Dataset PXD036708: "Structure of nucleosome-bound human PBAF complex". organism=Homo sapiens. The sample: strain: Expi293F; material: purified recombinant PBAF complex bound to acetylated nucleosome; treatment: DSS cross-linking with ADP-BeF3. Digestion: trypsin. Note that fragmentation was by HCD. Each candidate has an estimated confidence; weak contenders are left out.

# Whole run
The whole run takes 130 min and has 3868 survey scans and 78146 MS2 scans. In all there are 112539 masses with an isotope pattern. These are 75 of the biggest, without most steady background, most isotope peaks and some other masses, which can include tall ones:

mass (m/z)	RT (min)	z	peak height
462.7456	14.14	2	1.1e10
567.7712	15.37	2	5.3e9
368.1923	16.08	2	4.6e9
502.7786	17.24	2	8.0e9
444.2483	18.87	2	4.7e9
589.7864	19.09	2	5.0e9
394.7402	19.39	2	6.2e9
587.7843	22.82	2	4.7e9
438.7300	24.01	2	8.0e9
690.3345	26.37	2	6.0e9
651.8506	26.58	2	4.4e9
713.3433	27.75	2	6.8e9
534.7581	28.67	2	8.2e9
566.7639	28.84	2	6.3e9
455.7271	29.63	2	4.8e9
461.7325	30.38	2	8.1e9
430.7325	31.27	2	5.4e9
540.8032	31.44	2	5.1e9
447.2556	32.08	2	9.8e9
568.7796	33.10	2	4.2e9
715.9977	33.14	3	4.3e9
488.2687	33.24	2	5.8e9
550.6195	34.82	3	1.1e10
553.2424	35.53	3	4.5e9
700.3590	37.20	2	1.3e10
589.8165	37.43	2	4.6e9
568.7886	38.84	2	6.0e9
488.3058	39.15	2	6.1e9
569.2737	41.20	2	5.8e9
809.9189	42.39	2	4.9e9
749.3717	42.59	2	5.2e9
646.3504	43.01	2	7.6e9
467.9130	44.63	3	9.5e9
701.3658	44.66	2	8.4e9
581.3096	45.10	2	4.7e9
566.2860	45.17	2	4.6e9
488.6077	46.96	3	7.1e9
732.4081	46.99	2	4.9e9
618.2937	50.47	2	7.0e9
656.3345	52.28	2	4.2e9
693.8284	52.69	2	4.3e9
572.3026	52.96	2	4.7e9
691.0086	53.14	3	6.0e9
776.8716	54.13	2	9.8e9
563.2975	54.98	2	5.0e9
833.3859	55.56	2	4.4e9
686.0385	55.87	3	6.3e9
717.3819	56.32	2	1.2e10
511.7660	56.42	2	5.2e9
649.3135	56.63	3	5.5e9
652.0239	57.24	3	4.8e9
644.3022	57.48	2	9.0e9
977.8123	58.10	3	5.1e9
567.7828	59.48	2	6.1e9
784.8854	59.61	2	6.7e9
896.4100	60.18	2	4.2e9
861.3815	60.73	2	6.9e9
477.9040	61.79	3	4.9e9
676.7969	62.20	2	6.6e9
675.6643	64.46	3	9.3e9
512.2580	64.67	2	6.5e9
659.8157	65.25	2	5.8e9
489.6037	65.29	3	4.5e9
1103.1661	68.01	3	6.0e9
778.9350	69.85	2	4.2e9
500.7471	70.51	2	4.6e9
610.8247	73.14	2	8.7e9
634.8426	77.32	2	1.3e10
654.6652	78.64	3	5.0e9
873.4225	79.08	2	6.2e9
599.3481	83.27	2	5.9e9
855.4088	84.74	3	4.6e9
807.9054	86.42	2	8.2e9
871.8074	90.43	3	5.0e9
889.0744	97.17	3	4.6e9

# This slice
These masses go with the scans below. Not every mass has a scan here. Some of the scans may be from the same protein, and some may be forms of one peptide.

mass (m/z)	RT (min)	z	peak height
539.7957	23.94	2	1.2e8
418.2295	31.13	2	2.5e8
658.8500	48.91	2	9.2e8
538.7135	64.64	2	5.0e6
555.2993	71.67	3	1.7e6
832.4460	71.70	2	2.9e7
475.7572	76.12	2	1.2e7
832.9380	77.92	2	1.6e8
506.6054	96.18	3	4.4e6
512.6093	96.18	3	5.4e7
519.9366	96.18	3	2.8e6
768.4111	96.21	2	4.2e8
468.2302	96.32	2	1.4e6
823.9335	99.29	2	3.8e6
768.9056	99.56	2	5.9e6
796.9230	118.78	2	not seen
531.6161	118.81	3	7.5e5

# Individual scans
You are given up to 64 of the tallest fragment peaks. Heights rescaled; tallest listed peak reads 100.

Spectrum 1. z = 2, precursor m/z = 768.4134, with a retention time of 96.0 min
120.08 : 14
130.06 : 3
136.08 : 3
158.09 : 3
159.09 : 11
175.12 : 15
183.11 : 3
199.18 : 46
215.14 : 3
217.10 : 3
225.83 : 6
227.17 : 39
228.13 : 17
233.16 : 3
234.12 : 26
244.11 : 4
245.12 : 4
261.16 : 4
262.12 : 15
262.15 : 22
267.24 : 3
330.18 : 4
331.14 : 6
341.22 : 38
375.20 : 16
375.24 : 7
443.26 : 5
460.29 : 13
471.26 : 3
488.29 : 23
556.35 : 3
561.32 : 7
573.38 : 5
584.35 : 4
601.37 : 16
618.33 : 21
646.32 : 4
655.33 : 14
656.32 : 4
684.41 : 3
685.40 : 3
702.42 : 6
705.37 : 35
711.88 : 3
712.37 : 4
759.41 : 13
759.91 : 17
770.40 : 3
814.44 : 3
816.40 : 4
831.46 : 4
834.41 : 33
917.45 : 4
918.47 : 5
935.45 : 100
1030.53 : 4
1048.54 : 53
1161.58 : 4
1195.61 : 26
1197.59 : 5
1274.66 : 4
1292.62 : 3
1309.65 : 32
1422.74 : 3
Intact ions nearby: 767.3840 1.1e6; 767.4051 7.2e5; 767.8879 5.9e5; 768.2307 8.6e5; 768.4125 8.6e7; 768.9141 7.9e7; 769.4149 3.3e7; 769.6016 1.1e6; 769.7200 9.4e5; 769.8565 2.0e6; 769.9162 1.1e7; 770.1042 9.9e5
Sequences that fit:
#1 ILNFLTESGWISR (0.99)
Identified fragments:
175.12	y1
262.15	y2
561.32	y4
618.33	y5
705.37	y6
834.41	y7
935.45	y8
1048.54	y9
1195.61	y10
1309.65	y11
655.33	y11²⁺
1422.74	y12
711.88	y12²⁺
227.17	b2
341.22	b3
488.29	b4
601.37	b5
702.42	b6
831.46	b7
1161.58	b10
158.09	y1-NH3
245.12	y2-NH3
816.40	y7-H2O
917.45	y8-H2O
1030.53	y9-H2O
1292.62	y11-NH3
646.32	y11-H2O²⁺
471.26	b4-NH3
584.35	b5-NH3
684.41	b6-H2O
685.40	b6-NH3
814.44	b7-NH3
199.18	a2
460.29	a4
573.38	a5
759.41	prec-H2O²⁺
759.91	prec-NH3²⁺
215.14	internal LT
228.13	internal LN
233.16	internal FL-CO
234.12	internal NF-CO
244.11	internal GW
261.16	internal FL
262.12	internal NF
331.14	internal SGW
375.20	internal LNF
120.08	imm. F
159.09	imm. W

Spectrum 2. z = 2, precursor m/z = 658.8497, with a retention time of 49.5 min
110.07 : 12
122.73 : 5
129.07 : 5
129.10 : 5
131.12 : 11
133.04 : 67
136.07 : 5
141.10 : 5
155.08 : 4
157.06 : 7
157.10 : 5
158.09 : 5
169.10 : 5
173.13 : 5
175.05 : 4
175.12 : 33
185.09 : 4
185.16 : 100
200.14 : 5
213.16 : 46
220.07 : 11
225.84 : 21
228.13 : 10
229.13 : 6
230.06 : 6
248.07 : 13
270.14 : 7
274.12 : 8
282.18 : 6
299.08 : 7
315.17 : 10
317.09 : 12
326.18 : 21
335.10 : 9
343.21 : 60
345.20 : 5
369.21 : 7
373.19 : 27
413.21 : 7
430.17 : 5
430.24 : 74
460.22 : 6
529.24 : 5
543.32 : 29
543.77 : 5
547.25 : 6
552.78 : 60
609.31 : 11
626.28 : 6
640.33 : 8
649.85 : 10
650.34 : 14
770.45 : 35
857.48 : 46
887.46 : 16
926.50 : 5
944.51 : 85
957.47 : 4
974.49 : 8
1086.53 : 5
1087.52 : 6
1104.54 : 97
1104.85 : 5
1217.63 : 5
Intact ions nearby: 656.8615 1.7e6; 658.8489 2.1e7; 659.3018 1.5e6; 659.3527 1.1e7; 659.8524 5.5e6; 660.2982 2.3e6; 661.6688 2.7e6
Sequences that fit:
#1 VLC[Carbamidomethyl]SSLNLSPAR (0.99)
Identified fragments:
175.12	y1
343.21	y3
430.24	y4
543.32	y5
770.45	y7
857.48	y8
944.51	y9
1104.54	y10
552.78	y10²⁺
1217.63	y11
609.31	y11²⁺
213.16	b2
373.19	b3
460.22	b4
547.25	b5
887.46	b8
974.49	b9
158.09	y1-NH3
229.13	y2-NH3
326.18	y3-NH3
413.21	y4-NH3
926.50	y9-H2O
1086.53	y10-H2O
1087.52	y10-NH3
543.77	y10-H2O²⁺
529.24	b5-H2O
957.47	b9-NH3
185.16	a2
345.20	a3
649.85	prec-H2O²⁺
141.10	internal PA-CO
157.10	internal SP-CO
169.10	internal PA
185.09	internal SP
200.14	internal LN-CO
220.07	internal C[Carbamidomethyl]S-CO
228.13	internal LN
230.06	internal C[Carbamidomethyl]S-H2O
248.07	internal C[Carbamidomethyl]S
274.12	internal LC[Carbamidomethyl]
315.17	internal SLN
317.09	internal C[Carbamidomethyl]SS-H2O
335.10	internal C[Carbamidomethyl]SS
369.21	internal LSPA
133.04	imm. C(cam)
650.34	prec-H2O²⁺+i

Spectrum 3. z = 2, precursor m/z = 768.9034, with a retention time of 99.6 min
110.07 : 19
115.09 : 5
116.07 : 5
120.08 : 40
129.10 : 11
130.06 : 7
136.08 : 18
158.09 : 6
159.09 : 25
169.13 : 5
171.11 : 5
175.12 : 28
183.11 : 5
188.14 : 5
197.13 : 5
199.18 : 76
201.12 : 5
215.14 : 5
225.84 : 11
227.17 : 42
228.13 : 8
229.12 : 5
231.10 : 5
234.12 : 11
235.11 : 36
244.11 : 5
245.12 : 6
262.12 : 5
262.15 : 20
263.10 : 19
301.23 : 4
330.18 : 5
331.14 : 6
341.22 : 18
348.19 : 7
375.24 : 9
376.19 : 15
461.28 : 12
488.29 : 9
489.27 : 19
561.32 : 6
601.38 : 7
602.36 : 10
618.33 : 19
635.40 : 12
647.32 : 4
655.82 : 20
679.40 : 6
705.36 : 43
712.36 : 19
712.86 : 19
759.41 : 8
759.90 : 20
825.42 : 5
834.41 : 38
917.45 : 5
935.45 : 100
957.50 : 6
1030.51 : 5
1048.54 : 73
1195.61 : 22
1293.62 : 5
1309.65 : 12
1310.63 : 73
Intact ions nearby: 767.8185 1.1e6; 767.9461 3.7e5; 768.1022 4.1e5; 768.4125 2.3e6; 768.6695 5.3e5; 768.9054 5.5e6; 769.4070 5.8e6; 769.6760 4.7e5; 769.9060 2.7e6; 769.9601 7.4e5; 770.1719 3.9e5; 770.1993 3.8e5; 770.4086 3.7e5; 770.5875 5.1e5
Relative to scan 1, the neutral mass is about 0.98 Da heavier. Shared peaks include scan 1's y1, y2, y5, y6, y7, y8, y9 and y10. Moved by the same mass, divided by the ion's charge: that scan's b4 to 489.27, b5 to 602.36, y11 to 1310.63, y11²⁺ to 655.82, y12²⁺ to 712.36.
Sequences that fit:
#1 ILN[Deamidated]FLTESGWISR (0.95)
Identified fragments:
175.12	y1
262.15	y2
618.33	y5
705.36	y6
834.41	y7
935.45	y8
1048.54	y9
1195.61	y10
1310.63	y11
655.82	y11²⁺
712.36	y12²⁺
227.17	b2
489.27	b4
602.36	b5
158.09	y1-NH3
245.12	y2-NH3
917.45	y8-H2O
199.18	a2
461.28	a4
759.90	prec-H2O²⁺
183.11	internal IS-H2O
197.13	internal LT-H2O
201.12	internal IS
215.14	internal LT
229.12	internal LN[Deamidated]
231.10	internal TE
235.11	internal N[Deamidated]F-CO
244.11	internal GW
263.10	internal N[Deamidated]F
331.14	internal SGW
376.19	internal LN[Deamidated]F
120.08	imm. F
159.09	imm. W
712.86	y12²⁺+i

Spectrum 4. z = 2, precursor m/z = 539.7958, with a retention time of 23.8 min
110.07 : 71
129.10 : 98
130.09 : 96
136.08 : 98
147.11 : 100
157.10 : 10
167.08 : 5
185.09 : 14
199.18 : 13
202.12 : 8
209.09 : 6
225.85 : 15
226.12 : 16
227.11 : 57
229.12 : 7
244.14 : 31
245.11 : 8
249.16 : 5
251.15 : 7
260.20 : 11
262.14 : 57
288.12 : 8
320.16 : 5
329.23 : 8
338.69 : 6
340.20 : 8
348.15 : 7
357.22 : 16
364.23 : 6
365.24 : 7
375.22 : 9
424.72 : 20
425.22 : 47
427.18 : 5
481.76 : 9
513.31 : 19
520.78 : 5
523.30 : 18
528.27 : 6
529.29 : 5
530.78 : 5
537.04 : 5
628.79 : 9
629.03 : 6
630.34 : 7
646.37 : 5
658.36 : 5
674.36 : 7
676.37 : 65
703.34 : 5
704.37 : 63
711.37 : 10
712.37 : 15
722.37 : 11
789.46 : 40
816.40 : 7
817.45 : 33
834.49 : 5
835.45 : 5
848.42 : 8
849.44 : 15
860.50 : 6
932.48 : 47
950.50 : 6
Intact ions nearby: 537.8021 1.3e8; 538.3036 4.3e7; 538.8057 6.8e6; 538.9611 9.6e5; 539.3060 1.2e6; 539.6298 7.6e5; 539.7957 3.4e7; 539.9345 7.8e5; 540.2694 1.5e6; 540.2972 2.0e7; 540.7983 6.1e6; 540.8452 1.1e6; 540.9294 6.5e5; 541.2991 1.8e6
Sequences that fit:
#1 SRLPSYLDK (0.95)
Identified fragments:
147.11	y1
262.14	y2
375.22	y3
722.37	y6
835.45	y7
244.14	b2
357.22	b3
704.37	b6
817.45	b7
932.48	b8
129.10	y1-H2O
130.09	y1-NH3
245.11	y2-NH3
227.11	b2-NH3
340.20	b3-NH3
523.30	b5-H2O
329.23	a3
676.37	a6
789.46	a7
157.10	internal PS-CO
167.08	internal PS-H2O
185.09	internal PS
229.12	internal LD
348.15	internal PSY
136.08	imm. Y

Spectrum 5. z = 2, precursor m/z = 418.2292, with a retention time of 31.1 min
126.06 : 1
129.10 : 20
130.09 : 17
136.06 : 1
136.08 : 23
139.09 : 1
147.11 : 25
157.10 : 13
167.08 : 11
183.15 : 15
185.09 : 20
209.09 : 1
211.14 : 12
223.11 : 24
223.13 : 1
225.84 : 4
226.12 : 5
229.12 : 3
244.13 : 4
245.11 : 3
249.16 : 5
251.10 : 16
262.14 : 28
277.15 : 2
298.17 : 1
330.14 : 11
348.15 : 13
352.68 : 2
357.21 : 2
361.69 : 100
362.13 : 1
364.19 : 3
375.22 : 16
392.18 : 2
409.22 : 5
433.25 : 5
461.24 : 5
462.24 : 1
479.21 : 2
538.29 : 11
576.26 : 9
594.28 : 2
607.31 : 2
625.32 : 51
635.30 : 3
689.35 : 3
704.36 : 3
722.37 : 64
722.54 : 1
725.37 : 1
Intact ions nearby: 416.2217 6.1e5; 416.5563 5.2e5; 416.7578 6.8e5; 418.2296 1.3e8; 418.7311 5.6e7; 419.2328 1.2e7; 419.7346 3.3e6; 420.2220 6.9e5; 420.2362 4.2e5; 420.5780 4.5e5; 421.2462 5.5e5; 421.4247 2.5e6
Relative to scan 4, the neutral mass is about 243.13 Da lighter. Recurring here: that scan's y1, y2, y3 and y6. Moved by the same mass: that scan's b6 to 461.24 (b4 here), b8 to 689.35 (b6 here).
Sequences that fit:
#1 LPSYLDK (0.99)
Identified fragments:
147.11	y1
262.14	y2
375.22	y3
538.29	y4
625.32	y5
722.37	y6
361.69	y6²⁺
211.14	b2
298.17	b3
461.24	b4
689.35	b6
129.10	y1-H2O
130.09	y1-NH3
244.13	y2-H2O
245.11	y2-NH3
357.21	y3-H2O
607.31	y5-H2O
704.36	y6-H2O
352.68	y6-H2O²⁺
183.15	a2
433.25	a4
409.22	prec-H2O²⁺
157.10	internal PS-CO
167.08	internal PS-H2O
185.09	internal PS
223.11	internal SY-CO
229.12	internal LD
249.16	internal YL-CO
251.10	internal SY
277.15	internal YL
330.14	internal PSY-H2O
348.15	internal PSY
364.19	internal SYL
392.18	internal YLD
479.21	internal SYLD
576.26	internal PSYLD
136.08	imm. Y

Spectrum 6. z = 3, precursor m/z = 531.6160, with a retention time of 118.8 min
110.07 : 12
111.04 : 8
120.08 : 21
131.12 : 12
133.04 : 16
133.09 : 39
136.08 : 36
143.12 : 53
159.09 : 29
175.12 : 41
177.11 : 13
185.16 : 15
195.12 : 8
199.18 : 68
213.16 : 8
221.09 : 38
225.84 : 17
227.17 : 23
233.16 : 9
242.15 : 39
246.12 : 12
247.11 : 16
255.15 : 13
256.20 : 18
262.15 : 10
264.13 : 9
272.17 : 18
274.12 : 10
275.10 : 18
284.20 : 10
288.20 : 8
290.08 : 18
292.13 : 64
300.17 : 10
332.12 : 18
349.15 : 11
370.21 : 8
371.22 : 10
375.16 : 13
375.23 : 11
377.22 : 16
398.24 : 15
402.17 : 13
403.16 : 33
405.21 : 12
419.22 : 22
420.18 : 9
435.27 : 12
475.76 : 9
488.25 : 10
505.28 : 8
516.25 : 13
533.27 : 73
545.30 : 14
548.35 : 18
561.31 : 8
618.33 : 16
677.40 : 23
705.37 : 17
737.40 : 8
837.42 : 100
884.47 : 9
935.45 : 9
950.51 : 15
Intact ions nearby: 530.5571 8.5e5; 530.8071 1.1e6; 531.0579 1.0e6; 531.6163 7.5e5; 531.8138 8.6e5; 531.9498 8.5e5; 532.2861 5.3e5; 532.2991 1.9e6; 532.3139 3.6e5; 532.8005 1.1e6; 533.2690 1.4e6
Compared with scan 1, the neutral mass is about 57.01 Da heavier. Shared peaks include that scan's y1, y2, y4, y5, y6 and y8. Moved by the same mass: that scan's b3 to 398.24, b4 to 545.30.
Sequences that fit:
#1 [Carbamidomethyl]-ILNFLTESGWISR (0.70)
Identified fragments:
175.12	y1
262.15	y2
375.23	y3
561.31	y4
618.33	y5
705.37	y6
935.45	y8
284.20	b2
398.24	b3
545.30	b4
143.12	a1
256.20	a2
120.08	imm. F
159.09	imm. W

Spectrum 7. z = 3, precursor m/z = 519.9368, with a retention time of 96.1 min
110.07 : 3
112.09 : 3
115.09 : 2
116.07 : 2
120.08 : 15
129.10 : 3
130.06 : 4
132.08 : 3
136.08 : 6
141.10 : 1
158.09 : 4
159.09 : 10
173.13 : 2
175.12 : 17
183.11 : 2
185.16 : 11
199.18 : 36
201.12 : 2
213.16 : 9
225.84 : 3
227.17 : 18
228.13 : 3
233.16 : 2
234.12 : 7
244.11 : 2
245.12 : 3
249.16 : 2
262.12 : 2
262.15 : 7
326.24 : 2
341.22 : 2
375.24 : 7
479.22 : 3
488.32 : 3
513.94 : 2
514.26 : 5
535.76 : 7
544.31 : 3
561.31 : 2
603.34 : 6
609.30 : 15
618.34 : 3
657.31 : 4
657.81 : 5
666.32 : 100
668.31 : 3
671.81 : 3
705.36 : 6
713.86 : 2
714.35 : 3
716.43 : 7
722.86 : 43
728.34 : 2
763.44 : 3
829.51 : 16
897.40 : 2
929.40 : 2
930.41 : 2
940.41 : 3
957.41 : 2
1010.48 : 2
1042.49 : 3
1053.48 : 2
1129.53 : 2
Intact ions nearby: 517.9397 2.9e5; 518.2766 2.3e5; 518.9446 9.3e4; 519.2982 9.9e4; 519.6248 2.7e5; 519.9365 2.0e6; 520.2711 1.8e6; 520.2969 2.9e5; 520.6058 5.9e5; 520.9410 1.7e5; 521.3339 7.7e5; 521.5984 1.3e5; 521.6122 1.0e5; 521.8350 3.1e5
Compared with scan 1, the neutral mass is about 21.98 Da heavier. The peaks in common include scan 1's b2, b3, y1, y2, y4, y5 and y6. Moved by the same mass, divided by the ion's charge: scan 1's y11²⁺ to 666.32, y12²⁺ to 722.86.
Sequences that fit:
#1 ILNFLTESGWISR and a sodium ion in place of a proton (+21.982 Da), position not fixed by the fragments (0.90)
Identified fragments:
175.12	y1
262.15	y2
375.24	y3
561.31	y4
618.34	y5
705.36	y6
479.22	y8²⁺
535.76	y9²⁺
609.30	y10²⁺
666.32	y11²⁺
722.86	y12²⁺
227.17	b2
341.22	b3
158.09	y1-NH3
245.12	y2-NH3
940.41	y8-NH3
657.31	y11-H2O²⁺
657.81	y11-NH3²⁺
713.86	y12-H2O²⁺
714.35	y12-NH3²⁺
199.18	a2
513.94	prec-H2O³⁺
514.26	prec-NH3³⁺
173.13	internal IS-CO
183.11	internal IS-H2O
201.12	internal IS
228.13	internal LN
234.12	internal NF-CO
244.11	internal GW
262.12	internal NF
112.09	imm. R-NH3
120.08	imm. F
159.09	imm. W

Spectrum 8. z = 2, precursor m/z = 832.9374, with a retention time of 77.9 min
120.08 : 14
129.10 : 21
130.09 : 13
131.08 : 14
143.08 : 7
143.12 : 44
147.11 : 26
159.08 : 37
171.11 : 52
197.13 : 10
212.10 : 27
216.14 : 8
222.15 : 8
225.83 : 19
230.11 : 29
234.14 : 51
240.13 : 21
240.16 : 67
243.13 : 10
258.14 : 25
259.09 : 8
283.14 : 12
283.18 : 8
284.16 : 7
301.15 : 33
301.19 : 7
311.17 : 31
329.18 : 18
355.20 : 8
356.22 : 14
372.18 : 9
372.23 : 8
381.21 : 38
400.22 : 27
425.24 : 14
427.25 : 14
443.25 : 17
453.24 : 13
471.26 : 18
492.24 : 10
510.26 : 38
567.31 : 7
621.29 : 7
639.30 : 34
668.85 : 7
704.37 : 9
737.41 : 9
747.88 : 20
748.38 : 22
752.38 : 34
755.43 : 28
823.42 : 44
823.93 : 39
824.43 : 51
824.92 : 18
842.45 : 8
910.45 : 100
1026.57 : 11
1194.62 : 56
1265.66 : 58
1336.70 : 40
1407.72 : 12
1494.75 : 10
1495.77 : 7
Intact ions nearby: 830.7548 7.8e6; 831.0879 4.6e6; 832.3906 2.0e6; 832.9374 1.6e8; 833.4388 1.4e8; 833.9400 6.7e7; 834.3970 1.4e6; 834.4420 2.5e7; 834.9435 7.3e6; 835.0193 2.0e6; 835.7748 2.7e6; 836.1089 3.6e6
Sequences that fit:
#1 GTVAAAAGLHPGQ[Deamidated]C[Carbamidomethyl]IIK (0.75)
Identified fragments:
147.11	y1
1194.62	y11
1265.66	y12
1336.70	y13
668.85	y13²⁺
1407.72	y14
704.37	y14²⁺
159.08	b2
258.14	b3
329.18	b4
400.22	b5
471.26	b6
129.10	y1-H2O
130.09	y1-NH3
240.13	b3-H2O
311.17	b4-H2O
453.24	b6-H2O
131.08	a2
301.19	a4
823.93	prec-H2O²⁺
824.43	prec-NH3²⁺

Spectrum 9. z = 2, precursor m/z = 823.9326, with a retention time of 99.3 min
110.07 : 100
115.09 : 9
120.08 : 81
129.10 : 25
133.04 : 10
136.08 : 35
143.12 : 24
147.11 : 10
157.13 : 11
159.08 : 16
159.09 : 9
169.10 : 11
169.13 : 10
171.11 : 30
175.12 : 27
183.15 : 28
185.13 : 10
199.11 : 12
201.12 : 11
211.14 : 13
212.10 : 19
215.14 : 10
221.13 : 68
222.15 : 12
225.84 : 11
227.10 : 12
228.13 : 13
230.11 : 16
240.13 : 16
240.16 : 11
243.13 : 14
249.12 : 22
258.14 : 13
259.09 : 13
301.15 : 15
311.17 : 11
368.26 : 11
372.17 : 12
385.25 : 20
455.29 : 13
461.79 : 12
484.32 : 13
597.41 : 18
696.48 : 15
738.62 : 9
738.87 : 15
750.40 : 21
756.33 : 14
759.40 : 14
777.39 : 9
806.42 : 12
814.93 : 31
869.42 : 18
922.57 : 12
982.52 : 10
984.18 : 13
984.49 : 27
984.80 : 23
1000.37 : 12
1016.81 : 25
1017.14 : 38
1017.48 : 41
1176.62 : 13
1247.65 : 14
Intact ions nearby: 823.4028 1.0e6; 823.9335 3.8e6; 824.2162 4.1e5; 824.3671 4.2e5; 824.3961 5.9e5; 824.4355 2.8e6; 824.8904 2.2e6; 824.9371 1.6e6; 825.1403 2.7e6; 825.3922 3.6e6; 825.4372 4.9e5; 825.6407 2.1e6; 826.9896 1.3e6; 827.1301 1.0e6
Sequences that fit: unassigned

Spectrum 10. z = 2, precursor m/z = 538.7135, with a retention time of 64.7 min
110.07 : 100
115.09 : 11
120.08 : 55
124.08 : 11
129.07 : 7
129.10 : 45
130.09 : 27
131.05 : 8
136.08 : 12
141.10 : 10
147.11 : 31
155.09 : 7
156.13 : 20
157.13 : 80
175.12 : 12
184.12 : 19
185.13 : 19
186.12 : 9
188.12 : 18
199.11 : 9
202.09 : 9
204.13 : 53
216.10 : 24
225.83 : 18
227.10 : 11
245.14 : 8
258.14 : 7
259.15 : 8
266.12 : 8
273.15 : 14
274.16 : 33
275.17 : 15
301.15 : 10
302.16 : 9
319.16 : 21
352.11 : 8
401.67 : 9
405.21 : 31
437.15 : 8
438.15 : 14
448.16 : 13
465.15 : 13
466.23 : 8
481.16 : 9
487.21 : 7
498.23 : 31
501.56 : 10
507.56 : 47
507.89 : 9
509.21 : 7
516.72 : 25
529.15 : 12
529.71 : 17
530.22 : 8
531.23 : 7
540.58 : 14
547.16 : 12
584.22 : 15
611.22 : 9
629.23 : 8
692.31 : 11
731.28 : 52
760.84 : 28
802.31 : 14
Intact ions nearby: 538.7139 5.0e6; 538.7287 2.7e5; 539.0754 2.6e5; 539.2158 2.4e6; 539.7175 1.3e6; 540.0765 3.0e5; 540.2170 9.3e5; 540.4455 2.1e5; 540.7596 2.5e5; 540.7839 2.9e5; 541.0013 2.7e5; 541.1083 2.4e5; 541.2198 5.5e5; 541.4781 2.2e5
Sequences that fit:
#1 SHAC[Carbamidomethyl]EQC[Carbamidomethyl]GK (0.80)
Identified fragments:
147.11	y1
204.13	y2
437.15	b7²⁺
129.10	y1-H2O
130.09	y1-NH3
186.12	y2-H2O
438.15	b4-H2O
529.71	prec-H2O²⁺
110.07	imm. H

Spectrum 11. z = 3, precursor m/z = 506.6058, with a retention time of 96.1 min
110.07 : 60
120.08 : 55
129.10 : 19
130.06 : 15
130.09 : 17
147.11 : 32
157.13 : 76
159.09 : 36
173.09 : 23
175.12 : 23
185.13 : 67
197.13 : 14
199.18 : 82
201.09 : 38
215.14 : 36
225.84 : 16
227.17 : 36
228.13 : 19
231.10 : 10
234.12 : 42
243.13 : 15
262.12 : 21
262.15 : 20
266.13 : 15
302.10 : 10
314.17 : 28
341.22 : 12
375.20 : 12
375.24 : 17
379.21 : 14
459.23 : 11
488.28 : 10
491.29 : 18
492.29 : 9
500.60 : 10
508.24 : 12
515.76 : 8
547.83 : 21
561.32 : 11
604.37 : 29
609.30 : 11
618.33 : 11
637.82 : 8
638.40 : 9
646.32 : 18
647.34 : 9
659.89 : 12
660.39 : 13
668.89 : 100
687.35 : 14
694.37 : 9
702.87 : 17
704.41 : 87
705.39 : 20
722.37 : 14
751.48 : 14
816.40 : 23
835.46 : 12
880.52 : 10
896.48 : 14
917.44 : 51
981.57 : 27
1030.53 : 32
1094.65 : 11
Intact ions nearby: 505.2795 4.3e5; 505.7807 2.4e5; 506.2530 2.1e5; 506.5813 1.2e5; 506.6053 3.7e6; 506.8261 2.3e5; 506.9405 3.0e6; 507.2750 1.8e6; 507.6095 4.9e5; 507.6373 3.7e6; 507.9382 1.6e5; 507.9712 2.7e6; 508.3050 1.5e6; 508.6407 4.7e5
Against scan 1, the neutral mass is about 18.02 Da lighter. The peaks in common include scan 1's b2, b3, b4, y1, y4 and y5. Shifted by that mass, divided by the ion's charge: scan 1's y6 to 687.35, y7 to 816.40, y8 to 917.44, y9 to 1030.53, y11²⁺ to 646.32.
Sequences that fit:
#1 ILNFLTES[Dehydrated]GWISR (0.85)
Identified fragments:
175.12	y1
375.24	y3
561.32	y4
618.33	y5
687.35	y6
816.40	y7
917.44	y8
459.23	y8²⁺
1030.53	y9
515.76	y9²⁺
646.32	y11²⁺
702.87	y12²⁺
227.17	b2
341.22	b3
488.28	b4
637.82	y11-NH3²⁺
199.18	a2
500.60	prec-H2O³⁺
120.08	imm. F
159.09	imm. W

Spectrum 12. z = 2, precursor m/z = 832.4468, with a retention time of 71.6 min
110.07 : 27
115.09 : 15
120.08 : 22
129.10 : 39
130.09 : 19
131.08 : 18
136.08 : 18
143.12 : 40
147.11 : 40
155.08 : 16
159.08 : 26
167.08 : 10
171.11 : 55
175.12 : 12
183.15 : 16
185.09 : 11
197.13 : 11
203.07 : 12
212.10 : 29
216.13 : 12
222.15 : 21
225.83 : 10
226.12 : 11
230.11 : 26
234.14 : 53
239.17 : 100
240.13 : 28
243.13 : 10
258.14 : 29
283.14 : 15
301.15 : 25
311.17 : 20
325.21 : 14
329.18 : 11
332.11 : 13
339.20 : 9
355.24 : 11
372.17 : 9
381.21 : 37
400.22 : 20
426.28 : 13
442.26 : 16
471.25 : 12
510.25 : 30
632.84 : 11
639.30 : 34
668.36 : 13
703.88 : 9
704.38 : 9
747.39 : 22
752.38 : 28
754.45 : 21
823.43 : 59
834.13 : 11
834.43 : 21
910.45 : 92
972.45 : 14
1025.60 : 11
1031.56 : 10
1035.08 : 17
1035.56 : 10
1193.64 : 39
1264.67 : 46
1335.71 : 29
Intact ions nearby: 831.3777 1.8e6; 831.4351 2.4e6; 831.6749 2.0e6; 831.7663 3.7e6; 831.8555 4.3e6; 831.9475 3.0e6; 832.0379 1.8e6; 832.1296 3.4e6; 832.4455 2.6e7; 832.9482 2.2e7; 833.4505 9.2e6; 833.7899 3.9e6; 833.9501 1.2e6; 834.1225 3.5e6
Sequences that fit:
#1 GTVAAAAGLHPGQC[Carbamidomethyl]IIK (0.90)
Identified fragments:
147.11	y1
1193.64	y11
1264.67	y12
632.84	y12²⁺
1335.71	y13
668.36	y13²⁺
703.88	y14²⁺
159.08	b2
258.14	b3
329.18	b4
400.22	b5
471.25	b6
129.10	y1-H2O
130.09	y1-NH3
240.13	b3-H2O
311.17	b4-H2O
131.08	a2
283.14	internal PGQ
110.07	imm. H
704.38	y14²⁺+i

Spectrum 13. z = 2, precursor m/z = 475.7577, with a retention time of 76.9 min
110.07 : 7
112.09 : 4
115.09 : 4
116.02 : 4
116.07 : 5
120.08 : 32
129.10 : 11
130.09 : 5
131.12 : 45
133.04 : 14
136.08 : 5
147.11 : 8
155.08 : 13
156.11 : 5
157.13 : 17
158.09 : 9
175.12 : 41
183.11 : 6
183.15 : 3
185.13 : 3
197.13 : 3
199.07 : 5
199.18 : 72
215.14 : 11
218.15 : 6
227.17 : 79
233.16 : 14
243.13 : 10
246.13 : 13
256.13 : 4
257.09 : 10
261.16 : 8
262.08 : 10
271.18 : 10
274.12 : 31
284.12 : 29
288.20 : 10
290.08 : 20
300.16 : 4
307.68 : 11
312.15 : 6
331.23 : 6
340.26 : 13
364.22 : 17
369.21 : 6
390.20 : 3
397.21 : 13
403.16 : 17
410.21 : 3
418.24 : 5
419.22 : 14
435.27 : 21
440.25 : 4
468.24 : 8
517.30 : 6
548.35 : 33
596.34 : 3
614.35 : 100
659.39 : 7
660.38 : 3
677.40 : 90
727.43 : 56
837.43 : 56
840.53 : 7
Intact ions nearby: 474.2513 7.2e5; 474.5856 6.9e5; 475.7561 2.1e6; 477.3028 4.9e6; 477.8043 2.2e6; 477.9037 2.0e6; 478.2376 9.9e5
Sequences that fit:
#1 C[Carbamidomethyl]LELLFR (0.60)
#2 LC[Carbamidomethyl]ELLFR (0.20)
#3 C[Carbamidomethyl]LELFLR (0.10)
The order of two neighbouring residues is in doubt.
Identified fragments (best match):
175.12	y1
435.27	y3
548.35	y4
677.40	y5
274.12	b2
403.16	b3
158.09	y1-NH3
418.24	y3-NH3
659.39	y5-H2O
133.04	a1
246.13	a2
112.09	imm. R-NH3
120.08	imm. F

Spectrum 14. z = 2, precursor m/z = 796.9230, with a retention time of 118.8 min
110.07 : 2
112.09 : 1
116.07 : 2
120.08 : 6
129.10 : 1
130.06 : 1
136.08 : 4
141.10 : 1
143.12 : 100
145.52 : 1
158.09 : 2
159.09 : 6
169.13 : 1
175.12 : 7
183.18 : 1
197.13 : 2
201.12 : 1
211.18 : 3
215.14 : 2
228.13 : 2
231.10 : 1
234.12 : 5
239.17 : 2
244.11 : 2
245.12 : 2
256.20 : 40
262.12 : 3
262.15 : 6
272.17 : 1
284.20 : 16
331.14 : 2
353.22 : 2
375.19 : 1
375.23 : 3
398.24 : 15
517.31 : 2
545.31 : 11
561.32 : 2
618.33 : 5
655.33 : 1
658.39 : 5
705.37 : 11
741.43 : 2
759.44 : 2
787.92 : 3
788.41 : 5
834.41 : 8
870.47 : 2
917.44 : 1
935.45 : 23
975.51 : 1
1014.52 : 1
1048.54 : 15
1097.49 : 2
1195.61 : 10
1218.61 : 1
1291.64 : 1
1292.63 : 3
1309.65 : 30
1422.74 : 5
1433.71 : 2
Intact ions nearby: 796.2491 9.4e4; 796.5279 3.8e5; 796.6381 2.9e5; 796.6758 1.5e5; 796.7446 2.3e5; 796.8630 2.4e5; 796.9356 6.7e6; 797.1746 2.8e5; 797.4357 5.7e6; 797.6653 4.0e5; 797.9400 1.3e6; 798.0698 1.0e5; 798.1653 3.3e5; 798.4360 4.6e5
Compared with scan 1, this peptide measures about 57.02 Da heavier. Recurring here: scan 1's y6, y7, y8, y9, y10, y11, y11²⁺ and y12. Shifted by that mass: that scan's b2 to 284.20, b3 to 398.24, b4 to 545.31, b5 to 658.39, b6 to 759.44.
Sequences that fit:
#1 [Carbamidomethyl]-ILNFLTESGWISR (0.75)
Identified fragments:
175.12	y1
262.15	y2
375.23	y3
561.32	y4
618.33	y5
705.37	y6
834.41	y7
935.45	y8
1048.54	y9
1195.61	y10
1309.65	y11
655.33	y11²⁺
1422.74	y12
284.20	b2
398.24	b3
545.31	b4
658.39	b5
759.44	b6
975.51	b8
1218.61	b10
158.09	y1-NH3
245.12	y2-NH3
917.44	y8-H2O
1291.64	y11-H2O
1292.63	y11-NH3
741.43	b6-H2O
870.47	b7-H2O
1014.52	b9-H2O
143.12	a1
256.20	a2
517.31	a4
787.92	prec-H2O²⁺
788.41	prec-NH3²⁺
197.13	internal LT-H2O
201.12	internal IS
215.14	internal LT
228.13	internal LN
231.10	internal TE
234.12	internal NF-CO
244.11	internal GW
262.12	internal NF
331.14	internal SGW
112.09	imm. R-NH3
120.08	imm. F
159.09	imm. W

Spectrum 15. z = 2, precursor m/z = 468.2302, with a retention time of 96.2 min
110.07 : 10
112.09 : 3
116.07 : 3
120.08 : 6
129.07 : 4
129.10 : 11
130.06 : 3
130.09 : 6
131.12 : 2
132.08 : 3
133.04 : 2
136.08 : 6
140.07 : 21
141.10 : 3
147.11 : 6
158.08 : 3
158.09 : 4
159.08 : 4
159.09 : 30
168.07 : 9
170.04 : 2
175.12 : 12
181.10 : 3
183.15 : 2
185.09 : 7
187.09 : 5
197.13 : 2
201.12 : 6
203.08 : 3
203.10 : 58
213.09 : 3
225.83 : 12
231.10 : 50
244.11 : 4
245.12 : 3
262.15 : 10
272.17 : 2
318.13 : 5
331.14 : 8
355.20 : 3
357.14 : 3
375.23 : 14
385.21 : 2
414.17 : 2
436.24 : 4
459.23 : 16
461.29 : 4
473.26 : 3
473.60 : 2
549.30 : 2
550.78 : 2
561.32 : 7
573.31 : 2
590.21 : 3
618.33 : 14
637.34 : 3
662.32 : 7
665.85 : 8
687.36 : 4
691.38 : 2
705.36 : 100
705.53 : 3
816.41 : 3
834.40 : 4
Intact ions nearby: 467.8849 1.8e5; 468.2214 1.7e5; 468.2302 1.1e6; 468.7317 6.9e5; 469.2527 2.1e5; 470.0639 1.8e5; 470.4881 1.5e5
Compared with scan 1, this peptide measures about 600.37 Da lighter. The peaks in common include scan 1's y1, y2, y5, y6 and y7. Moved by the same mass: that scan's b7 to 231.10 (b2 here).
Sequences that fit:
#1 TESGWISR (0.99)
Identified fragments:
175.12	y1
262.15	y2
375.23	y3
618.33	y5
705.36	y6
834.40	y7
231.10	b2
318.13	b3
158.09	y1-NH3
245.12	y2-NH3
687.36	y6-H2O
213.09	b2-H2O
357.14	b4-H2O
203.10	a2
459.23	prec-H2O²⁺
201.12	internal IS
244.11	internal GW
331.14	internal SGW
112.09	imm. R-NH3
159.09	imm. W

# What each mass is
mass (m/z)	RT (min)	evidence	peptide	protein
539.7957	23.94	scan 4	SRLPSYLDK	TADA2B
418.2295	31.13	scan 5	LPSYLDK	TADA2B (or a close relative)
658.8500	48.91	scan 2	VLC[Carbamidomethyl]SSLNLSPAR	TADA2B
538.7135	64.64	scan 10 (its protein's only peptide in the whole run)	SHAC[Carbamidomethyl]EQC[Carbamidomethyl]GK (uncertain)	PRDM15, if the peptide is right (rests on one peptide)
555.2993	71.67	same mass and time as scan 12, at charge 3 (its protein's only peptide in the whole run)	GTVAAAAGLHPGQC[Carbamidomethyl]IIK	PREX2 (rests on one peptide)
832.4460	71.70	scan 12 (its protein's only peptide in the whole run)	GTVAAAAGLHPGQC[Carbamidomethyl]IIK	PREX2 (rests on one peptide)
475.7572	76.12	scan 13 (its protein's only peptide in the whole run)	C[Carbamidomethyl]LELLFR (uncertain)	FANCG, if the peptide is right (rests on one peptide)
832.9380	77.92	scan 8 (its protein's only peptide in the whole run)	GTVAAAAGLHPGQ[Deamidated]C[Carbamidomethyl]IIK (uncertain)	PREX2, if the peptide is right (rests on one peptide)
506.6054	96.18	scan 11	ILNFLTES[Dehydrated]GWISR	TADA2B
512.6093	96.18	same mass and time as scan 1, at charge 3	ILNFLTESGWISR	TADA2B
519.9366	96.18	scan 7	ILNFLTESGWISR and a sodium ion in place of a proton (+21.982 Da), position not fixed by the fragments	TADA2B
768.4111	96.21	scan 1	ILNFLTESGWISR	TADA2B
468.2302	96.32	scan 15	TESGWISR	TADA2B
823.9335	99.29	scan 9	no label	-
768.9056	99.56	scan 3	ILN[Deamidated]FLTESGWISR	TADA2B
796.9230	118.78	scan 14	[Carbamidomethyl]-ILNFLTESGWISR (uncertain)	TADA2B, if the peptide is right
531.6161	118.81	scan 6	[Carbamidomethyl]-ILNFLTESGWISR (uncertain)	TADA2B, if the peptide is right

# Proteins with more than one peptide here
- Scans 1, 2, 3, 4, 5, 7, 11 and 15: 5 peptides of Transcriptional adapter 2-beta (TADA2B, Q86TJ2). These scans cover residues 357-368, 391-399 and 405-417 of its 420 residues. 1 of the peptides could also come from a close relative. Scans 6 and 14 may belong here too.